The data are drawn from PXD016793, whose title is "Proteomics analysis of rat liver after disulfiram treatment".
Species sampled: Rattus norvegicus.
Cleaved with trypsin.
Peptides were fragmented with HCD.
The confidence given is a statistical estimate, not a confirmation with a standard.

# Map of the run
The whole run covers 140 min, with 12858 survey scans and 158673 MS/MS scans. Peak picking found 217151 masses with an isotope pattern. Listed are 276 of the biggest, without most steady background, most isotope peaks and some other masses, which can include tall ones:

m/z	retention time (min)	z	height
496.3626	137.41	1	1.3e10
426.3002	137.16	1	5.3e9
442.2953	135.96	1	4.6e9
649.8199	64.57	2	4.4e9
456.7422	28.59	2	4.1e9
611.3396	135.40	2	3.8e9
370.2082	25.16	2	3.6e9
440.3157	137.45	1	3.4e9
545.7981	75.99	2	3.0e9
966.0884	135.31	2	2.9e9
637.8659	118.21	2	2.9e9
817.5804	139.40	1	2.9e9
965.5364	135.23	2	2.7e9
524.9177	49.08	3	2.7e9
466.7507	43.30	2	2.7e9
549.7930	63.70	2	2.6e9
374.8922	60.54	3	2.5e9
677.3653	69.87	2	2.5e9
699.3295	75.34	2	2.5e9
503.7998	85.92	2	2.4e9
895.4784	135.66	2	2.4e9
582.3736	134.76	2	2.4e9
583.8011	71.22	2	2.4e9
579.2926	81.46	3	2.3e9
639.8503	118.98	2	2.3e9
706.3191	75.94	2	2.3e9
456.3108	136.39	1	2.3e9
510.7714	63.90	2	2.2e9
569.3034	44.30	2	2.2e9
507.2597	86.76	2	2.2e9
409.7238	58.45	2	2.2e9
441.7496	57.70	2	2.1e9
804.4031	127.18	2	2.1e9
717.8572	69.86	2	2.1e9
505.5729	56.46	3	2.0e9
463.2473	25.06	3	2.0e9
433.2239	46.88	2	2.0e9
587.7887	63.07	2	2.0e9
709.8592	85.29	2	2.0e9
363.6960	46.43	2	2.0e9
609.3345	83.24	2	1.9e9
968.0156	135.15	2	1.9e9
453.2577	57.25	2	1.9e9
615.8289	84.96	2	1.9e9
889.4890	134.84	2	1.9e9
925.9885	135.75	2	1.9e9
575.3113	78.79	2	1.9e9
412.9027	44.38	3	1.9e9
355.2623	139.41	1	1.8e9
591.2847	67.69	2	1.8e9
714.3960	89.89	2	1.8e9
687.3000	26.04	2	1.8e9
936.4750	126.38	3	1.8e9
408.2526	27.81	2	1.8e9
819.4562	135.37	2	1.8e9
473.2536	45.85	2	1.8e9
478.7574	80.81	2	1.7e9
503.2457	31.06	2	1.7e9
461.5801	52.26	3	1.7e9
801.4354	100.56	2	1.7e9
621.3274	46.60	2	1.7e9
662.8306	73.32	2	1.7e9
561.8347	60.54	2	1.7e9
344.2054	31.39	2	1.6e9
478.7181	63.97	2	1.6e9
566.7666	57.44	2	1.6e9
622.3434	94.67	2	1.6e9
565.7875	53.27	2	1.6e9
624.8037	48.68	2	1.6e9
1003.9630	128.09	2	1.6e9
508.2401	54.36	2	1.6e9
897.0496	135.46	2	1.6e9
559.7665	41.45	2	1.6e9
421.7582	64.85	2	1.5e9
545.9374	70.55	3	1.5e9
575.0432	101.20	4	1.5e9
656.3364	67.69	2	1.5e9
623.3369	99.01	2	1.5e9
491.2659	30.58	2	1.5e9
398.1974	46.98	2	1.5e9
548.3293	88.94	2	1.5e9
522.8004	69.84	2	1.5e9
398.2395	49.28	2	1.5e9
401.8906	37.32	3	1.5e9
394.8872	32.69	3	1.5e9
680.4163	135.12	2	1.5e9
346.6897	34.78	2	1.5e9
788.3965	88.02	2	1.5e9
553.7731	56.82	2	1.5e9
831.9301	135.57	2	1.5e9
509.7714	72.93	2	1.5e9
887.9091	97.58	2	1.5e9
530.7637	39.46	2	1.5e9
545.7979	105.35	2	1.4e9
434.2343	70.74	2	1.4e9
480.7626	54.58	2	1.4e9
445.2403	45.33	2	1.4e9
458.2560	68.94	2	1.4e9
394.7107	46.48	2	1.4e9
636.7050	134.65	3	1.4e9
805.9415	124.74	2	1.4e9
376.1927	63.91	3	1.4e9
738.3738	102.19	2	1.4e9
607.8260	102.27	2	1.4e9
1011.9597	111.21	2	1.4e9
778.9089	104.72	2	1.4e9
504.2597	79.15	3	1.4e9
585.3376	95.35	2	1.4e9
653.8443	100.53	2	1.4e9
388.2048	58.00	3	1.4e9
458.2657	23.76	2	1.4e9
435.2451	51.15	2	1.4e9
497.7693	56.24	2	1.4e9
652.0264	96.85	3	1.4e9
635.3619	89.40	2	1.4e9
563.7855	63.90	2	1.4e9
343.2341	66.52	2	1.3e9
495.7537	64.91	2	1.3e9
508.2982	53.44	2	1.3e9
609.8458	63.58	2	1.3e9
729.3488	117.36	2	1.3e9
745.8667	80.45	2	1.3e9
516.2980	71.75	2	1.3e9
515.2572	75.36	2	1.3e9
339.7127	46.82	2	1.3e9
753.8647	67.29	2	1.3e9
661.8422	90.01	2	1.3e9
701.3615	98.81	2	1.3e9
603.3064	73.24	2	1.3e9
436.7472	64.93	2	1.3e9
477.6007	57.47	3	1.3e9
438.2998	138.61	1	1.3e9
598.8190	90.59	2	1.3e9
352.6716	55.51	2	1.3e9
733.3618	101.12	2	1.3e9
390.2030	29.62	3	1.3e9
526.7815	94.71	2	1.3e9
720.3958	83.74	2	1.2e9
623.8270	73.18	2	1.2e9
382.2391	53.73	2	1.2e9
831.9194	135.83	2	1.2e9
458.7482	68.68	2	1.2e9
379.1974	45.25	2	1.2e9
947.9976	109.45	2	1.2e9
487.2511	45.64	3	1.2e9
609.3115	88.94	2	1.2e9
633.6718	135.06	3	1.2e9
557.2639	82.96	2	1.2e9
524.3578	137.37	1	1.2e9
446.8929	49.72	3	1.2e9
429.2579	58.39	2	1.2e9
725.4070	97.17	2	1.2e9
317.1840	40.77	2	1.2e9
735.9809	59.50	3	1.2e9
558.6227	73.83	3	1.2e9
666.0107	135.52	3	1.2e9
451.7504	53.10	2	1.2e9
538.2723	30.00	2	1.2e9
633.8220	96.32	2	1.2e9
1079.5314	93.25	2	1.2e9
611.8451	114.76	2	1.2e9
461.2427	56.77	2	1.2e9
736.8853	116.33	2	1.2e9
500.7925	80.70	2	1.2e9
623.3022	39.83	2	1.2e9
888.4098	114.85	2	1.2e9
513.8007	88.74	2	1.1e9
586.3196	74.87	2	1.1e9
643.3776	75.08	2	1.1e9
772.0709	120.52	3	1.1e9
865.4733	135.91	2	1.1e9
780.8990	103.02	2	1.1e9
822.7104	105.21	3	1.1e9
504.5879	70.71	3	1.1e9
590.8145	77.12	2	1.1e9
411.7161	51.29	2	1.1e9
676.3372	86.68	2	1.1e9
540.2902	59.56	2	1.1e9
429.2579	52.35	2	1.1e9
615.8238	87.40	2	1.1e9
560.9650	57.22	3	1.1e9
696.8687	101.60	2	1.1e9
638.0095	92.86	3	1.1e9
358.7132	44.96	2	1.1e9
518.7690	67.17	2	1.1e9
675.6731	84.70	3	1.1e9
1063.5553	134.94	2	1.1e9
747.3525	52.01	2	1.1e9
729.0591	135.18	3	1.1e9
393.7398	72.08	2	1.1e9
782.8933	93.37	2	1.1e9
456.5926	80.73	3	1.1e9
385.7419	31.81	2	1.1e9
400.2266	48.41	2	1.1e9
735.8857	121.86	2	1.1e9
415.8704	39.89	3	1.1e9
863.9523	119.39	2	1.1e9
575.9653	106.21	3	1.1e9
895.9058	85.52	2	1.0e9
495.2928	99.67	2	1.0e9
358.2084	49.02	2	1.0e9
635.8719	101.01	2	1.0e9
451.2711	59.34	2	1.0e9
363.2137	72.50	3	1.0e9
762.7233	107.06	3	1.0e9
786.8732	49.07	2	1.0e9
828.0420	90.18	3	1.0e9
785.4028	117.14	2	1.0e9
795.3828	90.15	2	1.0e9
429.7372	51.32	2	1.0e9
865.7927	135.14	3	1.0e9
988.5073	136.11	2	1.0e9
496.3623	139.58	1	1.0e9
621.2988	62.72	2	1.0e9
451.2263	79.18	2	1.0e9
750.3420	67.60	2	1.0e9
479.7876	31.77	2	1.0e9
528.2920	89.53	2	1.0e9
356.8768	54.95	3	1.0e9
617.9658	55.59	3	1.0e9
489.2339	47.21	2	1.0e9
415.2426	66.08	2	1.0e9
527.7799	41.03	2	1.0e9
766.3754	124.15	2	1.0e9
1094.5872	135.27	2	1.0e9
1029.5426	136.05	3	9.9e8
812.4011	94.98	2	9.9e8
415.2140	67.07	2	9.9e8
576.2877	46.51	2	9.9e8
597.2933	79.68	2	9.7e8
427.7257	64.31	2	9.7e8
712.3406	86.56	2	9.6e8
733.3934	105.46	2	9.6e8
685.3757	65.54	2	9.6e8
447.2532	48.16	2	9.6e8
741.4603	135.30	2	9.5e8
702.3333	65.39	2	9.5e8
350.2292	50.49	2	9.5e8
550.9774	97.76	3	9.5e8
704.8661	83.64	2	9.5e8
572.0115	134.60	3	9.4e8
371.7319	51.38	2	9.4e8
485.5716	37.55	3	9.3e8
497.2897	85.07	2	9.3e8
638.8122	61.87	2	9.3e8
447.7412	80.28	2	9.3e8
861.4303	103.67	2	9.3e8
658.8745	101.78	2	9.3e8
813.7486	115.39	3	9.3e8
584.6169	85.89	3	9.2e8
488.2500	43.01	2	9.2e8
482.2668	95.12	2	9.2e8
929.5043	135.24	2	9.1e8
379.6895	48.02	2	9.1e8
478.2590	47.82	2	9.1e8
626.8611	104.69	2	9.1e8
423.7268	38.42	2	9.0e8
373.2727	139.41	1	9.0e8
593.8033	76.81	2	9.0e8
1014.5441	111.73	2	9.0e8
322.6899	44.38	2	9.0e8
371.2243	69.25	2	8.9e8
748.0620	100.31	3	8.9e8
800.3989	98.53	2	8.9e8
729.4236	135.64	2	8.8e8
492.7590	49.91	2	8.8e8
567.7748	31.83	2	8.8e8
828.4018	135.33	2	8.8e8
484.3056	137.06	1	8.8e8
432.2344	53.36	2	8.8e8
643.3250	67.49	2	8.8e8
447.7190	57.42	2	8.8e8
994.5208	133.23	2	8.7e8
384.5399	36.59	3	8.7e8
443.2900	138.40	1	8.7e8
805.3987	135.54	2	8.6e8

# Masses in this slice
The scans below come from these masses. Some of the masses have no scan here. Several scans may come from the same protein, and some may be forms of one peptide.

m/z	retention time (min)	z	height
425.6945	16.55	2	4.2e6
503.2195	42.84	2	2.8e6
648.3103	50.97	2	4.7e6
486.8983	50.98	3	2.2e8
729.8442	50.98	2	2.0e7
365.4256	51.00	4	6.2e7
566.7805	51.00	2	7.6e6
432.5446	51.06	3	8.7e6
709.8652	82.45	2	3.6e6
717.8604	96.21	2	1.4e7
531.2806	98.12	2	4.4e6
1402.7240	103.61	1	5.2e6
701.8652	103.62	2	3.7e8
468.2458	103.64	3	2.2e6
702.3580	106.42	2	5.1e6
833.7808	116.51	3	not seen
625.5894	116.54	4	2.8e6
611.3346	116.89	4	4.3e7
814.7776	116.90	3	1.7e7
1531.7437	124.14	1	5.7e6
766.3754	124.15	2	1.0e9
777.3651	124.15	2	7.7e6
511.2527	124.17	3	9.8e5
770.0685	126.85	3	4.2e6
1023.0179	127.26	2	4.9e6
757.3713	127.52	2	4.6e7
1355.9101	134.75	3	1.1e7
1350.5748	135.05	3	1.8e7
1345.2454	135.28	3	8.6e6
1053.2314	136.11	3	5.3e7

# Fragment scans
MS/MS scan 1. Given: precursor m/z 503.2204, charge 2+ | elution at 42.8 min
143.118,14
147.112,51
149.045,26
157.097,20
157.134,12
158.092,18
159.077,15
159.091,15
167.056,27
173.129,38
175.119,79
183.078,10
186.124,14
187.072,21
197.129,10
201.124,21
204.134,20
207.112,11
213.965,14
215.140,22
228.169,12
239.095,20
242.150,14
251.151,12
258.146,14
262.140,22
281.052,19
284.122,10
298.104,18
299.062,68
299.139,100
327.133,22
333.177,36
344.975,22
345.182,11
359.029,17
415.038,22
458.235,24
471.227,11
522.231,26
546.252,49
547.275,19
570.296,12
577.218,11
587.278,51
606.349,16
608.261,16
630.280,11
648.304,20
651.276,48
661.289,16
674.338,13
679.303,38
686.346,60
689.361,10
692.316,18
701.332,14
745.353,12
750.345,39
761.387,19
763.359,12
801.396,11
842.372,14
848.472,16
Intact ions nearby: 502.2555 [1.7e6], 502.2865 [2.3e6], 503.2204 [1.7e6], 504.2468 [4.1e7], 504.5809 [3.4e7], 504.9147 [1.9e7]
Annotation: 147.112 (y1 +K) | 262.140 (y2 +D) | 333.177 (y3 +A) | 608.261 (y5 +GW[Dioxidation]) | 679.303 (y6 +A) | 842.372 (y7 +Y) | 327.133 (b2 +YY) | 661.289 (y6-18) | 299.139 (a2) | 159.091 (immonium W)
Peptide call: YYAGW[Dioxidation]ADK
Chance of being right: 90%
Source protein: Aldehyde dehydrogenase, mitochondrial (Aldh2, P11884) (or a close relative)

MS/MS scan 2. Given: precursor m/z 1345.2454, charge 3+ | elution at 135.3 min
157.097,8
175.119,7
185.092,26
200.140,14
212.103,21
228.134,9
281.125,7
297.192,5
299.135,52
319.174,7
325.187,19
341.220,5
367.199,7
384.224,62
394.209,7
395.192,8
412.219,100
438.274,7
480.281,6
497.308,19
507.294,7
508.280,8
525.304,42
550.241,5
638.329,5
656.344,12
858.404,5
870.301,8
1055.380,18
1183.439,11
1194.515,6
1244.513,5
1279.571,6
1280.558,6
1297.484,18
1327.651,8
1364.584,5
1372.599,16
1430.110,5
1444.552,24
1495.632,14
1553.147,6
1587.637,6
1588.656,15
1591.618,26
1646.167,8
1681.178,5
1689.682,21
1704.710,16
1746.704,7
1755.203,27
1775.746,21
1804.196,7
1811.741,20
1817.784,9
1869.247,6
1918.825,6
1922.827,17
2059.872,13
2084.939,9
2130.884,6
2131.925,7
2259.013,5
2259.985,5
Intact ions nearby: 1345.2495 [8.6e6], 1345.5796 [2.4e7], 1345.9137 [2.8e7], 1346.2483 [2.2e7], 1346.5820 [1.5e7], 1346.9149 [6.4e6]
Annotation: 175.119 (y1 +R) | 319.174 (y3 +GS) | 550.241 (y5 +C[Carbamidomethyl]A) | 870.301 (y7 +C[Carbamidomethyl]C[Carbamidomethyl]) | 1055.380 (y9 +GQ) | 1183.439 (y10 +Q) | 1297.484 (y11 +N) | 1444.552 (y12 +F) | 1591.618 (y13 +F) | 1704.710 (y14 +L) | 1922.827 (y16 +FA) | 2059.872 (y17 +H) | 1194.515 (y20^2+ +EQA) | 1279.571 (y22^2+ +AV) | 1372.599 (y23^2+ +W) | 1430.110 (y24^2+ +D) | 1495.632 (y25^2+ +M) | 1553.147 (y26^2+ +D) | 1588.656 (y27^2+ +A) | 1646.167 (y28^2+ +D) | 1689.682 (y29^2+ +S) | 1755.203 (y30^2+ +M) | 1811.741 (y31^2+ +I) | 185.092 (b2 +SP) | 299.135 (b3 +N) | 412.219 (b4 +I) | 525.304 (b5 +I) | 656.344 (b6 +M) | 858.404 (b8 +SD) | 1775.746 (b16) | 1681.178 (y29-17^2+) | 1746.704 (y30-17^2+) | 281.125 (b3-18) | 394.209 (b4-18) | 395.192 (b4-17) | 507.294 (b5-18) | 508.280 (b5-17) | 638.329 (b6-18) | 157.097 (a2) | 384.224 (a4) | 497.308 (a5) | 200.140 (int. NI-28) | 212.103 (int. PN) | 228.134 (int. NI) | 325.187 (int. PNI) | 341.220 (int. NII) | 438.274 (int. PNII)
Peptide call: SPNIIMSDADMDWAVEQAHFALFFNQGQC[Carbamidomethyl]C[Carbamidomethyl]C[Carbamidomethyl]AGSR
Chance of being right: 99%
Source protein: Aldehyde dehydrogenase, mitochondrial (Aldh2, P11884)

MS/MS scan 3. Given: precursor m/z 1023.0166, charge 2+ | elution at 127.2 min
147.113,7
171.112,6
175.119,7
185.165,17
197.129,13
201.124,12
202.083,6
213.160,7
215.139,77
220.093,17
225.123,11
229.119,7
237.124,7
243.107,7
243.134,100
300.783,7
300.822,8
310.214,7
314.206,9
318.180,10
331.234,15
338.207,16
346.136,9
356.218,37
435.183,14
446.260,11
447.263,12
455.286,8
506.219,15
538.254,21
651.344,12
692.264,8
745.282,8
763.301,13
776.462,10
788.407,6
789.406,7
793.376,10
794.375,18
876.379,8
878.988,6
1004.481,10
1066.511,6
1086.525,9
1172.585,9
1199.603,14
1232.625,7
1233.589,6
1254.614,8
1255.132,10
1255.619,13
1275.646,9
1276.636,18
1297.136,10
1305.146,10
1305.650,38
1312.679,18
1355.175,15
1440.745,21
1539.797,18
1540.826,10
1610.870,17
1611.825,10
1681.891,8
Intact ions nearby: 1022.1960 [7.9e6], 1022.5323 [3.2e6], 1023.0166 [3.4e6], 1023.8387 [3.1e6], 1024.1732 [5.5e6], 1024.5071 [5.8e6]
Annotation: 220.093 (y2 +SN) | 435.183 (y5 +AGS) | 506.219 (y6 +A) | 171.112 (b2 +VA) | 318.180 (b3 +F) | 793.376 (b8) | 1086.525 (b11 +VGH) | 1199.603 (b12 +L) | 1312.679 (b13 +I) | 1440.745 (b14 +Q) | 1539.797 (b15 +V) | 1610.870 (b16 +A) | 1681.891 (b17 +A) | 202.083 (y2-18) | 346.136 (y4-18)
Peptide call: VAFTGSTEVGHLIQVAAGSSN
Chance of being right: 99%
Source protein: Aldehyde dehydrogenase, mitochondrial (Aldh2, P11884)

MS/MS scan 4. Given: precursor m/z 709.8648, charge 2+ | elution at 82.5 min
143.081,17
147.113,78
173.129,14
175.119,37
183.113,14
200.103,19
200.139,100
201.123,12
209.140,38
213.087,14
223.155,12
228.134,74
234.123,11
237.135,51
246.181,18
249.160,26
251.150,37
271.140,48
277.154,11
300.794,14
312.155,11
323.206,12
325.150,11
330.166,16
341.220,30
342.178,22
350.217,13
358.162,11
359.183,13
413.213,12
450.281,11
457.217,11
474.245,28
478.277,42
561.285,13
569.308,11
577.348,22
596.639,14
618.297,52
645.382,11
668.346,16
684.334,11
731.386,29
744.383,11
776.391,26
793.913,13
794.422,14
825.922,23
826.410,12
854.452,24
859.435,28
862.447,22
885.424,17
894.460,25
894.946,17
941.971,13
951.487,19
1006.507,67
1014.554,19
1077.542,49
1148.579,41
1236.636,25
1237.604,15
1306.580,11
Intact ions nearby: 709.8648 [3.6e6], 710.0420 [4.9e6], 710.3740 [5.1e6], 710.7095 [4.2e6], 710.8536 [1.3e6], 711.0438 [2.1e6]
Annotation: 175.119 (y1 +R) | 474.245 (y3 +PW[Oxidation]) | 618.297 (y5 +GS) | 731.386 (y6 +L) | 859.435 (y7 +Q) | 1006.507 (y8 +F) | 1077.542 (y9 +A) | 1148.579 (y10 +A) | 143.081 (b2 +AA) | 271.140 (b3 +Q) | 342.178 (b4 +A) | 413.213 (b5 +A) | 359.183 (y2-18) | 457.217 (y3-17) | 325.150 (b4-17)
Peptide call: AAQAAFQLGSPW[Oxidation]R
Chance of being right: 65%
Lower-ranked matches: AAQAAFQLGSP[Oxidation]WR (10%)
Source protein: Aldehyde dehydrogenase, mitochondrial (Aldh2, P11884), if the peptide is right

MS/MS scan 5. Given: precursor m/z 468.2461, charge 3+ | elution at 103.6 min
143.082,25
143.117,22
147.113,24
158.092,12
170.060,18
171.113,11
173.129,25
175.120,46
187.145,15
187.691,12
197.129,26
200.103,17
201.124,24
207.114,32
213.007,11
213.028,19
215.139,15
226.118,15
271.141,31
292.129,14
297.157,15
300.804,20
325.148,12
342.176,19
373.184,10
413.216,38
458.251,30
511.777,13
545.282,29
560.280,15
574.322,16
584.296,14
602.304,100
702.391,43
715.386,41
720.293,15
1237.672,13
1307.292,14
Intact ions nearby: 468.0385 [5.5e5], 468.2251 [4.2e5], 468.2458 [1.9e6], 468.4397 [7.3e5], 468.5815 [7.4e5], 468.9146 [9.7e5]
Annotation: 175.120 (y1 +R) | 458.251 (y3 +PW) | 545.282 (y4 +S) | 602.304 (y5 +G) | 715.386 (y6 +L) | 143.082 (b2 +AA) | 271.141 (b3 +Q) | 342.176 (b4 +A) | 413.216 (b5 +A) | 560.280 (b6 +F) | 158.092 (y1-17) | 584.296 (y5-18) | 325.148 (b4-17) | 143.117 (int. LG-28) | 171.113 (int. LG) | 200.103 (int. AQ)
Peptide call: AAQAAFQLGSPWR
Chance of being right: 99%
Source protein: Aldehyde dehydrogenase, mitochondrial (Aldh2, P11884)

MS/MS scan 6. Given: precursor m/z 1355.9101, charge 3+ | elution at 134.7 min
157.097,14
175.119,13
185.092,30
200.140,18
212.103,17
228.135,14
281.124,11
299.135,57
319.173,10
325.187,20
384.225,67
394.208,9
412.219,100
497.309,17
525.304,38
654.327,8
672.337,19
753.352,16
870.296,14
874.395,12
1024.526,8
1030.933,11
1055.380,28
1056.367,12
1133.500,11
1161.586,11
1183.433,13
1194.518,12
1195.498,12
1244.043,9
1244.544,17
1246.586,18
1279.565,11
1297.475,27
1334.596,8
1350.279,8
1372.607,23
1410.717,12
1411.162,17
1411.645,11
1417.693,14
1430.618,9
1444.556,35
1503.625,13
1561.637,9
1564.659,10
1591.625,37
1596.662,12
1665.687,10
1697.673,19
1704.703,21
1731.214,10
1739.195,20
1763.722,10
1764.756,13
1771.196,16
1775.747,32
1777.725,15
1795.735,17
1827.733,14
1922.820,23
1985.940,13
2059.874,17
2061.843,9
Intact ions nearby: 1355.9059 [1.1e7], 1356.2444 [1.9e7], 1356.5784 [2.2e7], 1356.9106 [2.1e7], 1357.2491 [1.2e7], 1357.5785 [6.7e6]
Relative to scan 2, the neutral mass is about 31.99 Da heavier. The peaks in common include that scan's y12, y13, y14, y16, y17, y20^2+, y22^2+ and y23^2+. Shifted by that mass, divided by the ion's charge: that scan's y30^2+ to 1771.196, y31^2+ to 1827.733.
Annotation: 175.119 (y1 +R) | 319.173 (y3 +GS) | 870.296 (y7) | 1055.380 (y9 +GQ) | 1183.433 (y10 +Q) | 1297.475 (y11 +N) | 1444.556 (y12 +F) | 1591.625 (y13 +F) | 1704.703 (y14 +L) | 1775.747 (y15 +A) | 1922.820 (y16 +F) | 2059.874 (y17 +H) | 1194.518 (y20^2+ +EQA) | 1244.043 (y21^2+ +V) | 1279.565 (y22^2+ +A) | 1372.607 (y23^2+ +W) | 1503.625 (y25^2+ +M[Oxidation]D) | 1596.662 (y27^2+ +AD) | 1697.673 (y29^2+ +SD) | 1771.196 (y30^2+ +M[Oxidation]) | 1827.733 (y31^2+ +I) | 185.092 (b2 +SP) | 299.135 (b3 +N) | 412.219 (b4 +I) | 525.304 (b5 +I) | 672.337 (b6 +M[Oxidation]) | 874.395 (b8 +SD) | 1564.659 (y27-64^2+) | 1665.687 (y29-64^2+) | 281.124 (b3-18) | 394.208 (b4-18) | 654.327 (b6-18) | 1561.637 (b14-18) | 157.097 (a2) | 384.225 (a4) | 497.309 (a5) | 200.140 (int. NI-28) | 212.103 (int. PN) | 228.135 (int. NI) | 325.187 (int. PNI) | 1244.544 (y21^2+ isotope)
Peptide call: SPNIIM[Oxidation]SDADM[Oxidation]DWAVEQAHFALFFNQGQC[Carbamidomethyl]C[Carbamidomethyl]C[Carbamidomethyl]AGSR
Chance of being right: 99%
Source protein: Aldehyde dehydrogenase, mitochondrial (Aldh2, P11884)
Probably mixed in: AFTSQASATMHLPATIGDYTDFYSSLQHATNVGIM[Oxidation]FR (3+, m/z 1355.97): 1024.526 (y9) | 1133.500 (b11) | 1161.586 (y10) | 1246.586 (b12)

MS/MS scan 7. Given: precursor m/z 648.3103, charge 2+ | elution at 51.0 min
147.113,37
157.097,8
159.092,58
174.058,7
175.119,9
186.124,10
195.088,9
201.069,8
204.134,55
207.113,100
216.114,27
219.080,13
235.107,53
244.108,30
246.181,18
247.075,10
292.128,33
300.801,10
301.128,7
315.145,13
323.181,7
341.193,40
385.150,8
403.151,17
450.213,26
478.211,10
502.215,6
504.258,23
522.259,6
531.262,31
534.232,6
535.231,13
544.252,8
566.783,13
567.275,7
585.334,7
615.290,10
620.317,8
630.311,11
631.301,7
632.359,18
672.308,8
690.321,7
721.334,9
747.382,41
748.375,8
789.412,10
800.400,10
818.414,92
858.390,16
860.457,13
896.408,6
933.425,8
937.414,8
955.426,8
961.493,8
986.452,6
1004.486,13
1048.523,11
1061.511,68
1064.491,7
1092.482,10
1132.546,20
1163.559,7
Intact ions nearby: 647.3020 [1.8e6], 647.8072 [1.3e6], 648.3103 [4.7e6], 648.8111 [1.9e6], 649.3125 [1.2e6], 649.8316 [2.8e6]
Annotation: 147.113 (y1 +K) | 204.134 (y2 +G) | 341.193 (y3 +H) | 504.258 (y4 +Y) | 632.359 (y5 +K) | 747.382 (y6 +D) | 818.414 (y7 +A) | 1004.486 (y8 +W) | 1061.511 (y9 +G) | 531.262 (y9^2+) | 1132.546 (y10 +A) | 566.783 (y10^2+) | 235.107 (b2 +YA) | 292.128 (b3 +G) | 478.211 (b4 +W) | 955.426 (b8) | 1092.482 (b9 +H) | 186.124 (y2-18) | 323.181 (y3-18) | 800.400 (y7-18) | 522.259 (y9-18^2+) | 937.414 (b8-18) | 207.113 (a2) | 450.213 (a4) | 1064.491 (a9) | 195.088 (int. HG) | 216.114 (int. GW-28) | 244.108 (int. GW) | 301.128 (int. YH) | 315.145 (int. AGW) | 544.252 (int. DKYH) | 159.092 (immonium W)
Peptide call: YAGWADKYHGK
Chance of being right: 99%
Source protein: Aldehyde dehydrogenase, mitochondrial (Aldh2, P11884)

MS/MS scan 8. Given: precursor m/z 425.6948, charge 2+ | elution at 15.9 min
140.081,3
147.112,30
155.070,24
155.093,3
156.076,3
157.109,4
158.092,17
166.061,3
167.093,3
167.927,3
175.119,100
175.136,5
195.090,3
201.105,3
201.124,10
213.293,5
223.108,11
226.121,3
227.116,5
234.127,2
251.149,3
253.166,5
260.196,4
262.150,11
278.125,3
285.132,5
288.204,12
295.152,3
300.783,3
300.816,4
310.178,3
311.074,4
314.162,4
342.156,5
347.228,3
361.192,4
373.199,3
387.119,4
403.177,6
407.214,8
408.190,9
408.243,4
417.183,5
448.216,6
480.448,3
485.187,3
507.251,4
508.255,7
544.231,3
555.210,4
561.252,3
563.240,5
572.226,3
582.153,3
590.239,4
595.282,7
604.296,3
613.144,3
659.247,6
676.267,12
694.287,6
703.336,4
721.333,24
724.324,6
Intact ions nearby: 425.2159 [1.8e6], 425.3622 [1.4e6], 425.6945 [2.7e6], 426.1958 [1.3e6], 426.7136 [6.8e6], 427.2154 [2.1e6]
Annotation: 175.119 (y1 +R) | 448.216 (y4 +ASD) | 563.240 (y5 +D) | 694.287 (y6 +M) | 403.177 (b3 +RMD) | 561.252 (b5 +AS) | 676.267 (b6 +D) | 157.109 (y1-18) | 158.092 (y1-17) | 659.247 (b6-17) | 417.183 (prec-17^2+)
Peptide call: RMDASDR
Chance of being right: 98%
Source protein: Aldehyde dehydrogenase, mitochondrial (Aldh2, P11884)

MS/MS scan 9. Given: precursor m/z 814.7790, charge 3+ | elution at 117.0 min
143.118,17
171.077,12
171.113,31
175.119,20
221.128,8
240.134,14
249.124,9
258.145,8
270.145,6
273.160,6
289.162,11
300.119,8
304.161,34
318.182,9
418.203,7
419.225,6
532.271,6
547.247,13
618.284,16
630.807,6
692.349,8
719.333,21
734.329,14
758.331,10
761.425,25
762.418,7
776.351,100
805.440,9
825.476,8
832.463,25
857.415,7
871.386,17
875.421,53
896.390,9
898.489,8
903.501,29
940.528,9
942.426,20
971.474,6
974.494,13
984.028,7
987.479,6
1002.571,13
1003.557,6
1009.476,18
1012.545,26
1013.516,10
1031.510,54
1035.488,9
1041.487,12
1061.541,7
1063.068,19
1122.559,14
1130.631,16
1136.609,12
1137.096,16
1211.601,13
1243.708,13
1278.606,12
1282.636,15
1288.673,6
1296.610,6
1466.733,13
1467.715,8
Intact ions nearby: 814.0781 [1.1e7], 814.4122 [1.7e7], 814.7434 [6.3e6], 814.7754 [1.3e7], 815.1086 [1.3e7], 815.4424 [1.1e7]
Compared with scan 3, the neutral mass is about 397.30 Da heavier. Recurring here: that scan's b2 and b3. Shifted by that mass: scan 3's y5 to 832.463 (y8 here), y6 to 903.501 (y9 here).
Annotation: 175.119 (y1 +R) | 761.425 (y7) | 832.463 (y8 +A) | 903.501 (y9 +A) | 1002.571 (y10 +V) | 1130.631 (y11 +Q) | 1243.708 (y12 +I) | 825.476 (y16^2+) | 940.528 (y18^2+ +TE) | 984.028 (y19^2+ +S) | 1012.545 (y20^2+ +G) | 1063.068 (y21^2+ +T) | 1136.609 (y22^2+ +F) | 171.113 (b2 +VA) | 318.182 (b3 +F) | 419.225 (b4 +T) | 1003.557 (y20-18^2+) | 1061.541 (b22-18^2+) | 143.118 (a2)
Peptide call: VAFTGSTEVGHLIQVAAGSSNLKR
Chance of being right: 99%
Source protein: Aldehyde dehydrogenase, mitochondrial (Aldh2, P11884)

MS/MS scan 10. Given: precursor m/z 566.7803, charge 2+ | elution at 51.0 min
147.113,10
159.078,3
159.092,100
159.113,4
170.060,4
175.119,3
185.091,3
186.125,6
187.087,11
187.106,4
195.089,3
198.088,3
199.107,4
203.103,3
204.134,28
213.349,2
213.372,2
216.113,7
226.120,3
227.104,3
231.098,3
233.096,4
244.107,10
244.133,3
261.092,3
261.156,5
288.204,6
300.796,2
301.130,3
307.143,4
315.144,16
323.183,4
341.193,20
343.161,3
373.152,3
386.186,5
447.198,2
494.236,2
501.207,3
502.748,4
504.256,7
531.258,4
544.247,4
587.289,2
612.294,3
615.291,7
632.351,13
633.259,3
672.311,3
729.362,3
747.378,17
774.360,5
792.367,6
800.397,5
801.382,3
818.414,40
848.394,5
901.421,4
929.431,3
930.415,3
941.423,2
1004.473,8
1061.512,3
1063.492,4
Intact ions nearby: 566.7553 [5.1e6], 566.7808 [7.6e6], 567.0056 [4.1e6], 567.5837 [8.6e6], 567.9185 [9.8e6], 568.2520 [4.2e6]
Compared with scan 7, this peptide measures about 163.06 Da lighter. The peaks in common include that scan's y2, y3, y4, y5, y6, y7, y9 and y9^2+. Shifted by that mass: scan 7's b4 to 315.144 (b3 here), b8 to 792.367 (b7 here), b9 to 929.431 (b8 here).
Annotation: 147.113 (y1 +K) | 204.134 (y2 +G) | 341.193 (y3 +H) | 504.256 (y4 +Y) | 632.351 (y5 +K) | 747.378 (y6 +D) | 818.414 (y7 +A) | 502.748 (y8^2+ +W) | 1061.512 (y9 +G) | 531.258 (y9^2+) | 315.144 (b3 +AGW) | 386.186 (b4 +A) | 501.207 (b5 +D) | 792.367 (b7 +KY) | 929.431 (b8 +H) | 186.125 (y2-18) | 187.106 (y2-17) | 323.183 (y3-18) | 729.362 (y6-18) | 800.397 (y7-18) | 801.382 (y7-17) | 494.236 (y8-17^2+) | 774.360 (b7-18) | 195.089 (int. HG) | 216.113 (int. GW-28) | 244.107 (int. GW) | 301.130 (int. YH) | 373.152 (int. WAD) | 544.247 (int. DKYH) | 159.092 (immonium W)
Peptide call: AGWADKYHGK
Chance of being right: 99%
Source protein: Aldehyde dehydrogenase, mitochondrial (Aldh2, P11884)

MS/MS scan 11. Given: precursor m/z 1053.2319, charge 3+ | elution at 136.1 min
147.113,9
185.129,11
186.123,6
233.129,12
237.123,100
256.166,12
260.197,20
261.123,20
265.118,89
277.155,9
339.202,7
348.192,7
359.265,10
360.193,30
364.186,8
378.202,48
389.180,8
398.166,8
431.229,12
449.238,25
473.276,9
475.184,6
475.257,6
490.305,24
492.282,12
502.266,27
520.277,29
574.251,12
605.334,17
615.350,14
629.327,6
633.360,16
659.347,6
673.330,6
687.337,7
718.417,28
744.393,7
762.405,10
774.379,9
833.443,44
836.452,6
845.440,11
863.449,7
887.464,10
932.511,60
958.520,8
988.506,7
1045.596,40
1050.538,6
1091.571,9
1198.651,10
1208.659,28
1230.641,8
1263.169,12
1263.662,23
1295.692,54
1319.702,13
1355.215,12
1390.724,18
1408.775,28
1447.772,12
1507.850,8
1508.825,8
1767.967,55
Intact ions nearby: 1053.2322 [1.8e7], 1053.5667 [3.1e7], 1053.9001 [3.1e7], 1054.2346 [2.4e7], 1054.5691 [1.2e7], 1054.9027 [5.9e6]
Annotation: 147.113 (y1 +K) | 260.197 (y2 +L) | 359.265 (y3 +V) | 490.305 (y4 +M) | 605.334 (y5 +D) | 718.417 (y6 +L) | 833.443 (y7 +D) | 932.511 (y8 +V) | 1045.596 (y9 +L) | 1208.659 (y10 +Y) | 1295.692 (y11 +S) | 1408.775 (y12 +I) | 1507.850 (y13 +V) | 1767.967 (y15 +PY) | 1198.651 (y21^2+) | 1263.169 (y22^2+ +E) | 1319.702 (y23^2+ +L) | 1355.215 (y24^2+ +A) | 265.118 (b2 +TY) | 378.202 (b3 +L) | 449.238 (b4 +A) | 520.277 (b5 +A) | 633.360 (b6 +L) | 762.405 (b7 +E) | 863.449 (b8 +T) | 1091.571 (b10 +LD) | 1390.724 (b13 +NGK) | 744.393 (b14^2+ +P) | 473.276 (y4-17) | 360.193 (b3-18) | 431.229 (b4-18) | 502.266 (b5-18) | 615.350 (b6-18) | 845.440 (b8-18) | 958.520 (b9-18) | 237.123 (a2) | 492.282 (a5) | 185.129 (int. LA) | 186.123 (int. GK) | 233.129 (int. PY-28) | 256.166 (int. LAA) | 261.123 (int. PY) | 277.155 (int. YL) | 348.192 (int. YLA) | 364.186 (int. ISY) | 475.184 (int. DLDM) | 1263.662 (y22^2+ isotope)
Peptide call: TYLAALETLDNGKPYVISYLVDLDMVLK
Chance of being right: 99%
Source protein: Aldehyde dehydrogenase, mitochondrial (Aldh2, P11884)

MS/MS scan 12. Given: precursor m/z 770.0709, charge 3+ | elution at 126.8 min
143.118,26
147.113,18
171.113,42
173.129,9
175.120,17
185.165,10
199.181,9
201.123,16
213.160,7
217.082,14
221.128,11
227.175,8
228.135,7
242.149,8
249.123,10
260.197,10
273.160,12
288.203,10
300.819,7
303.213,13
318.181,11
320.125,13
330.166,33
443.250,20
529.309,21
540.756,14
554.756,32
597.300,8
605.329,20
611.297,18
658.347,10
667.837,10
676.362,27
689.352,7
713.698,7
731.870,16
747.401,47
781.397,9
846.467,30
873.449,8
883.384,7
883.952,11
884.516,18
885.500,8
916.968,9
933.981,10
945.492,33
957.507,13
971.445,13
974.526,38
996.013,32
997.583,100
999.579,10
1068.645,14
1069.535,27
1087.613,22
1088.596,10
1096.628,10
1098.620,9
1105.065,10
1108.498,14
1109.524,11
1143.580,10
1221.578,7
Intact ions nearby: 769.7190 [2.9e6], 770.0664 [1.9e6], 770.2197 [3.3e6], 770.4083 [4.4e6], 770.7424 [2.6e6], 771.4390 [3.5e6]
Relative to scan 9, this peptide measures about 134.12 Da lighter. Recurring here: scan 9's b2 and b3. Moved by the same mass, divided by the ion's charge: that scan's y18^2+ to 873.449 (y17^2+ here), y19^2+ to 916.968 (y18^2+ here), y20^2+ to 945.492 (y19^2+ here), y21^2+ to 996.013 (y20^2+ here), y22^2+ to 1069.535 (y21^2+ here).
Annotation: 147.113 (y1 +K) | 260.197 (y2 +L) | 605.329 (y6) | 676.362 (y7 +A) | 747.401 (y8 +A) | 846.467 (y9 +V) | 974.526 (y10 +Q) | 1087.613 (y11 +I) | 873.449 (y17^2+) | 916.968 (y18^2+ +S) | 945.492 (y19^2+ +G) | 996.013 (y20^2+ +T) | 1069.535 (y21^2+ +F) | 1105.065 (y22^2+ +A) | 171.113 (b2 +VA) | 318.181 (b3 +F) | 971.445 (b10) | 1108.498 (b11 +H) | 554.756 (b11^2+) | 1221.578 (b12 +L) | 611.297 (b12^2+) | 667.837 (b13^2+ +I) | 731.870 (b14^2+ +Q) | 781.397 (b15^2+ +V) | 658.347 (y7-18) | 330.166 (y7-17^2+) | 957.507 (y10-17) | 143.118 (a2) | 199.181 (int. LI-28) | 221.128 (int. FT-28) | 227.175 (int. LI) | 228.135 (int. QV) | 242.149 (int. IQ) | 249.123 (int. FT)
Peptide call: VAFTGSTEVGHLIQVAAGSSNLK with a sodium ion in place of a proton (+21.982 Da); the site is not settled
Chance of being right: 90%
Source protein: Aldehyde dehydrogenase, mitochondrial (Aldh2, P11884)

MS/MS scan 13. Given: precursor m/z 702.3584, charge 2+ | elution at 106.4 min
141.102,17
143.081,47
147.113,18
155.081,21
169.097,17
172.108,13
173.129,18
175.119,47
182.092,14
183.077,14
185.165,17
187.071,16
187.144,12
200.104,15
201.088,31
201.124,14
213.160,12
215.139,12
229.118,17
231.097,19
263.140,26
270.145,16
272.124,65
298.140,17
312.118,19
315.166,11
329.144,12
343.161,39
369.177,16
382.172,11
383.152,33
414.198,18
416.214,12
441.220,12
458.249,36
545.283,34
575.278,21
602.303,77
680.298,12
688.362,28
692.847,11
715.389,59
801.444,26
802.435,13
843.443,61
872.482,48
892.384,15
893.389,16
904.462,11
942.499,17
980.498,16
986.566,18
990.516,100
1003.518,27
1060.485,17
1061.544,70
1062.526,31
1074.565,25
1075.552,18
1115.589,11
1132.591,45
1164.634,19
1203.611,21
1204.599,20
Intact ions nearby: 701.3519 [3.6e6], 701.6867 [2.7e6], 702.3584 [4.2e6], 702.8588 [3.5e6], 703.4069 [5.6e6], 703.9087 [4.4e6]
Against scan 5, this peptide measures about 0.99 Da heavier. The peaks in common include that scan's b2, y1, y3, y4, y5 and y6. Shifted by that mass: that scan's b3 to 272.124, b4 to 343.161, b5 to 414.198.
Annotation: 175.119 (y1 +R) | 458.249 (y3 +PW) | 545.283 (y4 +S) | 602.303 (y5 +G) | 715.389 (y6 +L) | 843.443 (y7 +Q) | 990.516 (y8 +F) | 1061.544 (y9 +A) | 1132.591 (y10 +A) | 143.081 (b2 +AA) | 272.124 (b3 +Q[Deamidated]) | 343.161 (b4 +A) | 414.198 (b5 +A) | 441.220 (y3-17) | 315.166 (a4) | 201.088 (int. AQ[Deamidated])
Peptide call: AAQ[Deamidated]AAFQLGSPWR
Chance of being right: 99%
Source protein: Aldehyde dehydrogenase, mitochondrial (Aldh2, P11884)

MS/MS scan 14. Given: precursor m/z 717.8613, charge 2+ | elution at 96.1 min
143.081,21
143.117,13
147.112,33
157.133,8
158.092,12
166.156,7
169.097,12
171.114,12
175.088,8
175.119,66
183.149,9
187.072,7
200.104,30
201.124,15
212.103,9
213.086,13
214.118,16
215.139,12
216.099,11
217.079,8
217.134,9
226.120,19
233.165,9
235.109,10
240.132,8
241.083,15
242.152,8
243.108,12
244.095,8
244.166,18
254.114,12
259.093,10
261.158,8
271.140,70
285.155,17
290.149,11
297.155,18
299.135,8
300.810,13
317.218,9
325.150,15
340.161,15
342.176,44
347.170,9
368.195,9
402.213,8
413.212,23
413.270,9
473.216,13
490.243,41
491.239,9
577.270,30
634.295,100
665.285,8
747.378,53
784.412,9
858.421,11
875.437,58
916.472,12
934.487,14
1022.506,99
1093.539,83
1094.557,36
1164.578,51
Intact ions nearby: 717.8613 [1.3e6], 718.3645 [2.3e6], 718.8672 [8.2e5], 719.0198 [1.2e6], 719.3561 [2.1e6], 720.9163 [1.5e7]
Relative to scan 5, the neutral mass is about 31.99 Da heavier. The peaks in common include that scan's b2, b3, b4, b5 and y1. Moved by the same mass: scan 5's y3 to 490.243, y4 to 577.270, y5 to 634.295, y6 to 747.378.
Annotation: 175.119 (y1 +R) | 490.243 (y3 +PW[Dioxidation]) | 577.270 (y4 +S) | 634.295 (y5 +G) | 747.378 (y6 +L) | 875.437 (y7 +Q) | 1022.506 (y8 +F) | 1093.539 (y9 +A) | 1164.578 (y10 +A) | 143.081 (b2 +AA) | 271.140 (b3 +Q) | 342.176 (b4 +A) | 413.212 (b5 +A) | 158.092 (y1-17) | 473.216 (y3-17) | 254.114 (b3-17) | 325.150 (b4-17) | 143.117 (int. LG-28) | 171.114 (int. LG) | 200.104 (int. AQ) | 242.152 (int. QL) | 290.149 (int. AAF) | 347.170 (int. AFQ)
Peptide call: AAQAAFQLGSPW[Dioxidation]R
Chance of being right: 90%
Source protein: Aldehyde dehydrogenase, mitochondrial (Aldh2, P11884)

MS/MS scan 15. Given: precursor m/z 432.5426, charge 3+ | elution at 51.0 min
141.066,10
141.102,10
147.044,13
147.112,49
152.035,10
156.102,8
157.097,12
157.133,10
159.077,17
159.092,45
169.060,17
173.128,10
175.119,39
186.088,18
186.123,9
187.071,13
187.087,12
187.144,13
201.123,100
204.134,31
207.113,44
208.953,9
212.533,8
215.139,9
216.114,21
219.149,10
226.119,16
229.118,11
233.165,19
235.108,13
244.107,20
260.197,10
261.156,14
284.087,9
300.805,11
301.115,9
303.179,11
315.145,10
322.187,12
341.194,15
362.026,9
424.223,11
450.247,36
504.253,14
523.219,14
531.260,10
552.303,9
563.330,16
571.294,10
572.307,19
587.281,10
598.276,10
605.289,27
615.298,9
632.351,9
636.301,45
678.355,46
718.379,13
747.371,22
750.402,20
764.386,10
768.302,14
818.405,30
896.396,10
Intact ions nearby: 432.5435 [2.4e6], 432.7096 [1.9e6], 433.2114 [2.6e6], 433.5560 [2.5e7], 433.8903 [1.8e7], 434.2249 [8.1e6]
The same neutral mass as scan 7, in a different charge state and at about the same time. Recurring here: that scan's y1, y2, y3, y4, y5, y6, y7 and y9^2+.
Annotation: 147.112 (y1 +K) | 204.134 (y2 +G) | 341.194 (y3 +H) | 504.253 (y4 +Y) | 632.351 (y5 +K) | 747.371 (y6 +D) | 818.405 (y7 +A) | 531.260 (y9^2+ +GW) | 235.108 (b2 +YA) | 186.123 (y2-18) | 207.113 (a2) | 315.145 (int. AGW) | 159.092 (immonium W)
Peptide call: YAGWADKYHGK
Chance of being right: 99%
Source protein: Aldehyde dehydrogenase, mitochondrial (Aldh2, P11884)

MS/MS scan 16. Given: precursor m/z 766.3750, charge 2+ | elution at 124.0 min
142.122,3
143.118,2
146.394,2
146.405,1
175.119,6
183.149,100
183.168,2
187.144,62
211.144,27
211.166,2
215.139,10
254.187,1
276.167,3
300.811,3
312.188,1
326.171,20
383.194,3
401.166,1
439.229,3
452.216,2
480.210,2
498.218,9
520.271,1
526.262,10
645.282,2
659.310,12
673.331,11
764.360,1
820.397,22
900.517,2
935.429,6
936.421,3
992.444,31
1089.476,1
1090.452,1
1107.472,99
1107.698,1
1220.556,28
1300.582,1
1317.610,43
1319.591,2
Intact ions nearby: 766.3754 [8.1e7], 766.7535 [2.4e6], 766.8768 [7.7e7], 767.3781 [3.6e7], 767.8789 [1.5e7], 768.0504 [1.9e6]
Annotation: 175.119 (y1 +R) | 276.167 (y2 +T) | 439.229 (y3 +Y) | 526.262 (y4 +S) | 673.331 (y5 +F) | 820.397 (y6 +F) | 935.429 (y7 +D) | 992.444 (y8 +G) | 1107.472 (y9 +D) | 1220.556 (y10 +I) | 1317.610 (y11 +P) | 659.310 (y11^2+) | 215.139 (b2 +TI) | 312.188 (b3 +P) | 1090.452 (y9-17) | 1300.582 (y11-17) | 187.144 (a2) | 183.149 (int. IP-28) | 211.144 (int. IP) | 326.171 (int. PID) | 383.194 (int. PIDG) | 401.166 (int. IDGD) | 498.218 (int. PIDGD)
Peptide call: TIPIDGDFFSYTR
Chance of being right: 99%
Source protein: Aldehyde dehydrogenase, mitochondrial (Aldh2, P11884)

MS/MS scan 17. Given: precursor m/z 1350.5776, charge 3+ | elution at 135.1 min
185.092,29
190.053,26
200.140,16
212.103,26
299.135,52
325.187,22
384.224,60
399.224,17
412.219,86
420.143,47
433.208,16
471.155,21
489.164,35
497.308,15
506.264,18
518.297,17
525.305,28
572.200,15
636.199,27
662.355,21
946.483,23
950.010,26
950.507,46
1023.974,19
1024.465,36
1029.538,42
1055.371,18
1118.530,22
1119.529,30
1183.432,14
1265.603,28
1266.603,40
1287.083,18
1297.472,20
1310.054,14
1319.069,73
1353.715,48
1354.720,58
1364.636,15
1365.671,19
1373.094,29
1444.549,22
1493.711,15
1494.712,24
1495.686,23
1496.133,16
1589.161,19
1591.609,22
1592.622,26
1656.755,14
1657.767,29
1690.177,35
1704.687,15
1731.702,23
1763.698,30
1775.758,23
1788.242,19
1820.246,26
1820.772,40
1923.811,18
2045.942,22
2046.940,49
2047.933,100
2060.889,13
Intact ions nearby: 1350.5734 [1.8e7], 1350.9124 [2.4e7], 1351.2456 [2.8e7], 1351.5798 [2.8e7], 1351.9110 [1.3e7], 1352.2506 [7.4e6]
Compared with scan 6, this peptide measures about 16.00 Da lighter. Shared peaks include that scan's b5, y9, y10, y11, y12, y13, y14 and y15.
Annotation: 1055.371 (y9) | 1183.432 (y10 +Q) | 1297.472 (y11 +N) | 1444.549 (y12 +F) | 1591.609 (y13 +F) | 1704.687 (y14 +L) | 1775.758 (y15 +A) | 185.092 (b2 +SP) | 299.135 (b3 +N) | 412.219 (b4 +I) | 525.305 (b5 +I) | 384.224 (a4) | 497.308 (a5) | 1592.622 (y13 isotope)
Peptide call: SPNIIMSDADM[Oxidation]DWAVEQAHFALFFNQGQC[Carbamidomethyl]C[Carbamidomethyl]C[Carbamidomethyl]AGSR
Chance of being right: 55%
Lower-ranked matches: SPNIIM[Oxidation]SDADMDWAVEQAHFALFFNQGQC[Carbamidomethyl]C[Carbamidomethyl]C[Carbamidomethyl]AGSR (35%)
Source protein: Aldehyde dehydrogenase, mitochondrial (Aldh2, P11884)

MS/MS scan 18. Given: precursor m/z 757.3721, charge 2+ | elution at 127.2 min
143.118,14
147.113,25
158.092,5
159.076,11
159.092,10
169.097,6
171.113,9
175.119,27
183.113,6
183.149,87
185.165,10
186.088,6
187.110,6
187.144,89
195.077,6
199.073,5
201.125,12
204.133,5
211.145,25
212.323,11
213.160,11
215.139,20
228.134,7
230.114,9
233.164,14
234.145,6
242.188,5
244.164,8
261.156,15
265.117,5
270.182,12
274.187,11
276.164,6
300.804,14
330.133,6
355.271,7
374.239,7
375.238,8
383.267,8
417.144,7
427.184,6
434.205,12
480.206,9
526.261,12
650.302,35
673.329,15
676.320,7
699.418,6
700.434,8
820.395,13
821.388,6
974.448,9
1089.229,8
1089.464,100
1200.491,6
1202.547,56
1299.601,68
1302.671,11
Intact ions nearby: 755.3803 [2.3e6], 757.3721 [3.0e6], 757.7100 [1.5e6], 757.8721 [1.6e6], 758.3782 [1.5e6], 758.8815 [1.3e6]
Relative to scan 16, this peptide measures about 18.01 Da lighter. The peaks in common include that scan's b2, y1, y2, y4, y5 and y6. Moved by the same mass, divided by the ion's charge: scan 16's y9 to 1089.464, y10 to 1202.547, y11 to 1299.601, y11^2+ to 650.302.
Annotation: 175.119 (y1 +R) | 276.164 (y2 +T) | 526.261 (y4 +SY) | 673.329 (y5 +F) | 820.395 (y6 +F) | 1089.464 (y9 +DGD[Dehydrated]) | 1202.547 (y10 +I) | 1299.601 (y11 +P) | 650.302 (y11^2+) | 215.139 (b2 +TI) | 158.092 (y1-17) | 187.144 (a2) | 183.149 (int. IP-28) | 211.145 (int. IP) | 265.117 (int. YT) | 480.206 (int. PIDGD[Dehydrated])
Peptide call: TIPIDGD[Dehydrated]FFSYTR
Chance of being right: 75%
Lower-ranked matches: TIPID[Dehydrated]GDFFSYTR (15%)
Source protein: Aldehyde dehydrogenase, mitochondrial (Aldh2, P11884)

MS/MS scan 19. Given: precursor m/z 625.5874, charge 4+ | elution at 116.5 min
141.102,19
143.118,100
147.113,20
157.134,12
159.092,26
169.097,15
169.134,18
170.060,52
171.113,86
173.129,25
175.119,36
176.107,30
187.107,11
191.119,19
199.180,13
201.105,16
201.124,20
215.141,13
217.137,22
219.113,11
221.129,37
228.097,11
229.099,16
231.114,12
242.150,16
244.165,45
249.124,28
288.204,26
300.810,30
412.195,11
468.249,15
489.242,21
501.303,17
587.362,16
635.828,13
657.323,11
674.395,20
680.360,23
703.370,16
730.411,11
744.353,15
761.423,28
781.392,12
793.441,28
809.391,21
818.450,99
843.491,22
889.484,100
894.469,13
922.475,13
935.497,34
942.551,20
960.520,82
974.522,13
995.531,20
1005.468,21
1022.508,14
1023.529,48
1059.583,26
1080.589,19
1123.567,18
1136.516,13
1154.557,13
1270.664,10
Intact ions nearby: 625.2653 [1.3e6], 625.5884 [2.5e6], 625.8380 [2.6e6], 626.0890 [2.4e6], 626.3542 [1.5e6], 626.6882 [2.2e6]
Annotation: 175.119 (y1 +R) | 587.362 (y4 +NLK[Carbamidomethyl]) | 674.395 (y5 +S) | 761.423 (y6 +S) | 818.450 (y7 +G) | 889.484 (y8 +A) | 960.520 (y9 +A) | 1059.583 (y10 +V) | 171.113 (b2 +VA) | 143.118 (a2) | 242.150 (int. VAA)
Peptide call: VAFTGSTEVGHLIQVAAGSSNLK[Carbamidomethyl]R
Chance of being right: 40%
Source protein: Aldehyde dehydrogenase, mitochondrial (Aldh2, P11884), if the peptide is right

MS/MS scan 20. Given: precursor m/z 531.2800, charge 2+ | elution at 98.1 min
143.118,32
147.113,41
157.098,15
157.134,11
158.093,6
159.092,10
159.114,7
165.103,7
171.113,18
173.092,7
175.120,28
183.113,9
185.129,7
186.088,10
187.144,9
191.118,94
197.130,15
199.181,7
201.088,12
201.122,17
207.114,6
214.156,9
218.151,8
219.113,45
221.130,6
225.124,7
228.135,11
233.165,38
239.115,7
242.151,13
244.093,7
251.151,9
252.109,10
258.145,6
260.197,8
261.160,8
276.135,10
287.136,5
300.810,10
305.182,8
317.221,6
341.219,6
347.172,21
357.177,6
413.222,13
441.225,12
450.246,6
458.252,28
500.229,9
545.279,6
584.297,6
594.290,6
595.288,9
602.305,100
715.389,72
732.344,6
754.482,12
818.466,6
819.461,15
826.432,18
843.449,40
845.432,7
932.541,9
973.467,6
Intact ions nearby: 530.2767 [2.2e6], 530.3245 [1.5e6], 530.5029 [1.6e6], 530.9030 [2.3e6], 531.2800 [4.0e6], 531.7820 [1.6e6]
Annotation: 175.120 (y1 +R) | 458.252 (y3 +PW) | 545.279 (y4 +S) | 602.305 (y5 +G) | 715.389 (y6 +L) | 843.449 (y7 +Q) | 219.113 (b2 +AF) | 347.172 (b3 +Q) | 158.093 (y1-17) | 441.225 (y3-17) | 584.297 (y5-18) | 413.222 (y7-18^2+) | 191.118 (a2) | 143.118 (int. LG-28) | 171.113 (int. LG) | 214.156 (int. QL-28) | 242.151 (int. QL) | 258.145 (int. LGS) | 276.135 (int. FQ) | 159.092 (immonium W)
Peptide call: AFQLGSPWR
Chance of being right: 50%
Lower-ranked matches: AFQIGSPWR (50%)
Source protein: Aldehyde dehydrogenase, mitochondrial (Aldh2, P11884) (or a close relative)

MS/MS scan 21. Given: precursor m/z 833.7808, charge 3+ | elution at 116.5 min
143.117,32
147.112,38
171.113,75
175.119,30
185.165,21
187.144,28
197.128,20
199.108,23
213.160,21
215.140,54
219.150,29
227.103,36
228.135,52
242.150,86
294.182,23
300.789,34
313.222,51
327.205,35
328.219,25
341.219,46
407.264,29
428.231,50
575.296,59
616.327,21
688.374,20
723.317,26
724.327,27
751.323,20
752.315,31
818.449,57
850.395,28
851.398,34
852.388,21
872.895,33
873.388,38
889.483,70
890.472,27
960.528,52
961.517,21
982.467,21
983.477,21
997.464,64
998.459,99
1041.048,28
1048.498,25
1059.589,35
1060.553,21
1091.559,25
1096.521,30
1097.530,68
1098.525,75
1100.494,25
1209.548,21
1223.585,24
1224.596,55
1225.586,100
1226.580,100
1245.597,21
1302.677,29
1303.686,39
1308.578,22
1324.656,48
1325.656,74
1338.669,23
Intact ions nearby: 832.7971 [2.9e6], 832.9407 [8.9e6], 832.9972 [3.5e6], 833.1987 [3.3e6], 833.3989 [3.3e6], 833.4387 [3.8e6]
Annotation: 175.119 (y1 +R) | 294.182 (y4^2+ +NLK[Carbamidomethyl]) | 818.449 (y7 +GSS) | 889.483 (y8 +A) | 960.528 (y9 +A) | 1059.589 (y10 +V) | 1041.048 (y20^2+) | 171.113 (b2 +VA) | 143.117 (a2)
Peptide call: VAFTGSTEVGHLIQVAAGSSNLK[Carbamidomethyl]R
Chance of being right: 35%
Source protein: Aldehyde dehydrogenase, mitochondrial (Aldh2, P11884), if the peptide is right

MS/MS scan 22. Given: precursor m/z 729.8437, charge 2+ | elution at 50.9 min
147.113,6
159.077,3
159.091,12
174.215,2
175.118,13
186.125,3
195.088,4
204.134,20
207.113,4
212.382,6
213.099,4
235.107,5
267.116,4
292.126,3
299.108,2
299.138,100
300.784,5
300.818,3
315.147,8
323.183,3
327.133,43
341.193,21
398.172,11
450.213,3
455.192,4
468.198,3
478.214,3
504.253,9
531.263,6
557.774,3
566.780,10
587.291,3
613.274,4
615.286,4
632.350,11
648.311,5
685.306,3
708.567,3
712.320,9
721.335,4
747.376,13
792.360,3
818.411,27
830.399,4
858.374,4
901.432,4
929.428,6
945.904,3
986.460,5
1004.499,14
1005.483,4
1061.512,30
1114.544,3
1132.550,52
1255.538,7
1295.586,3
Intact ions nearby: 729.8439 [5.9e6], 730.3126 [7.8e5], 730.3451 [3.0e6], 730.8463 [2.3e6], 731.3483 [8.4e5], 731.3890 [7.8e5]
Compared with scan 7, this peptide measures about 163.07 Da heavier. The peaks in common include that scan's y5, y6, y7, y8, y9, y9^2+, y10 and y10^2+. Shifted by that mass: that scan's b2 to 398.172 (b3 here), b3 to 455.192 (b4 here), b9 to 1255.538 (b10 here).
Annotation: 147.113 (y1 +K) | 204.134 (y2 +G) | 341.193 (y3 +H) | 504.253 (y4 +Y) | 632.350 (y5 +K) | 747.376 (y6 +D) | 818.411 (y7 +A) | 1004.499 (y8 +W) | 1061.512 (y9 +G) | 531.263 (y9^2+) | 1132.550 (y10 +A) | 566.780 (y10^2+) | 648.311 (y11^2+ +Y) | 327.133 (b2 +YY) | 398.172 (b3 +A) | 455.192 (b4 +G) | 478.214 (b8^2+) | 1255.538 (b10 +YH) | 186.125 (y2-18) | 323.183 (y3-18) | 1114.544 (y10-18) | 557.774 (y10-18^2+) | 299.138 (a2) | 721.335 (prec-17^2+) | 195.088 (int. HG) | 207.113 (int. YA-28) | 235.107 (int. YA) | 292.126 (int. YAG) | 315.147 (int. AGW) | 159.091 (immonium W)
Peptide call: YYAGWADKYHGK
Chance of being right: 99%
Source protein: Aldehyde dehydrogenase, mitochondrial (Aldh2, P11884)

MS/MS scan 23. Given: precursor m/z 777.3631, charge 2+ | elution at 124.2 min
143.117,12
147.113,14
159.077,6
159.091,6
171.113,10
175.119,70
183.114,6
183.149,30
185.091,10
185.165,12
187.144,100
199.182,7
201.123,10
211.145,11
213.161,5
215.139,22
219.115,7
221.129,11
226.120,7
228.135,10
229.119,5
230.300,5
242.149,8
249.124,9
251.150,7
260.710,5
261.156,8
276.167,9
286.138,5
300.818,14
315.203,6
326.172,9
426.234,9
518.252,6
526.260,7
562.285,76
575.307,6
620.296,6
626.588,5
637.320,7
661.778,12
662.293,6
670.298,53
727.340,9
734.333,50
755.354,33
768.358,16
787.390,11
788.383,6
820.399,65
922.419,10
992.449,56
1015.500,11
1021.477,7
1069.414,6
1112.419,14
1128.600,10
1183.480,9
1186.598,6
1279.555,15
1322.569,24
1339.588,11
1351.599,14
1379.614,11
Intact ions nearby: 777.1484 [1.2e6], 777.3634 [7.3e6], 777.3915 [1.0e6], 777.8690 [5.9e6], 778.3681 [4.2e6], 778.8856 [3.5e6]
Compared with scan 16, the neutral mass is about 21.98 Da heavier. The peaks in common include scan 16's b2, y1, y2, y4, y6 and y8. Shifted by that mass, divided by the ion's charge: that scan's y11 to 1339.588, y11^2+ to 670.298.
Annotation: 175.119 (y1 +R) | 276.167 (y2 +T) | 526.260 (y4 +SY) | 820.399 (y6 +FF) | 992.449 (y8 +GD) | 1339.588 (y11 +PID[Cation:Na]) | 670.298 (y11^2+) | 215.139 (b2 +TI) | 562.285 (b5 +PID[Cation:Na]) | 734.333 (b7 +GD) | 1379.614 (b12) | 1112.419 (y9-17) | 1322.569 (y11-17) | 187.144 (a2) | 768.358 (prec-18^2+) | 183.149 (int. IP-28) | 211.145 (int. IP)
Peptide call: TIPIDGDFFSYTR with a sodium ion in place of a proton (+21.982 Da) (unlocalised)
Chance of being right: 90%
Source protein: Aldehyde dehydrogenase, mitochondrial (Aldh2, P11884)

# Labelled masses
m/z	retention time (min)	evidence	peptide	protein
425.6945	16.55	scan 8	RMDASDR	Aldh2
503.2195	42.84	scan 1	YYAGW[Dioxidation]ADK	Aldh2 (or a close relative)
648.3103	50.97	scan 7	YAGWADKYHGK	Aldh2
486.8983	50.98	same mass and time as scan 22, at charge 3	YYAGWADKYHGK	Aldh2
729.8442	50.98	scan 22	YYAGWADKYHGK	Aldh2
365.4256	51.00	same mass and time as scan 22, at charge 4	YYAGWADKYHGK	Aldh2
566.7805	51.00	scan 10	AGWADKYHGK	Aldh2
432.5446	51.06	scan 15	YAGWADKYHGK	Aldh2
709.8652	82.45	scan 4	AAQAAFQLGSPW[Oxidation]R (uncertain)	Aldh2, if the peptide is right
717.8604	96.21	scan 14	AAQAAFQLGSPW[Dioxidation]R	Aldh2
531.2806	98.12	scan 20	AFQLGSPWR (I or L uncertain)	Aldh2 (or a close relative)
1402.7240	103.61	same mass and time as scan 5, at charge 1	AAQAAFQLGSPWR	Aldh2
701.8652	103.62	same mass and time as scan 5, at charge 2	AAQAAFQLGSPWR	Aldh2
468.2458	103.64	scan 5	AAQAAFQLGSPWR	Aldh2
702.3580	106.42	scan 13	AAQ[Deamidated]AAFQLGSPWR	Aldh2
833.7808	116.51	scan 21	VAFTGSTEVGHLIQVAAGSSNLK[Carbamidomethyl]R (only a guess)	Aldh2, if the peptide is right
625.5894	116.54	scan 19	VAFTGSTEVGHLIQVAAGSSNLK[Carbamidomethyl]R (only a guess)	Aldh2, if the peptide is right
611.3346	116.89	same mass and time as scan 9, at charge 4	VAFTGSTEVGHLIQVAAGSSNLKR	Aldh2
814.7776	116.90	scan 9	VAFTGSTEVGHLIQVAAGSSNLKR	Aldh2
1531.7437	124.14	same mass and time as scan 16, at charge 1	TIPIDGDFFSYTR	Aldh2
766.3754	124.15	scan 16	TIPIDGDFFSYTR	Aldh2
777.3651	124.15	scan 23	TIPIDGDFFSYTR, carrying a sodium ion in place of a proton (+21.982 Da) at an undetermined site	Aldh2
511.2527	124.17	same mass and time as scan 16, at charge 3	TIPIDGDFFSYTR	Aldh2
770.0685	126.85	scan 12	VAFTGSTEVGHLIQVAAGSSNLK plus a sodium ion in place of a proton (+21.982 Da), site not determined	Aldh2
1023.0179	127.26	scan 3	VAFTGSTEVGHLIQVAAGSSN	Aldh2
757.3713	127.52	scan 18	TIPIDGD[Dehydrated]FFSYTR (site uncertain)	Aldh2
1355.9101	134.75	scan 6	SPNIIM[Oxidation]SDADM[Oxidation]DWAVEQAHFALFFNQGQC[Carbamidomethyl]C[Carbamidomethyl]C[Carbamidomethyl]AGSR	Aldh2
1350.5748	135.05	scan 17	SPNIIMSDADM[Oxidation]DWAVEQAHFALFFNQGQC[Carbamidomethyl]C[Carbamidomethyl]C[Carbamidomethyl]AGSR (site uncertain)	Aldh2
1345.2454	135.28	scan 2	SPNIIMSDADMDWAVEQAHFALFFNQGQC[Carbamidomethyl]C[Carbamidomethyl]C[Carbamidomethyl]AGSR	Aldh2
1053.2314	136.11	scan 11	TYLAALETLDNGKPYVISYLVDLDMVLK	Aldh2

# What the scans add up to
- Scans 1, 2, 3, 5, 6, 7, 8, 9, 10, 11, 12, 13, 14, 15, 16, 17, 18, 20, 22 and 23: 13 peptides of Aldehyde dehydrogenase, mitochondrial (Aldh2, P11884). These scans cover residues 84-103, 119-146, 150-174, 260-283 and 292-326 of its 519 residues. 2 of the peptides could also come from a close relative. Scans 4, 19 and 21 may belong here too.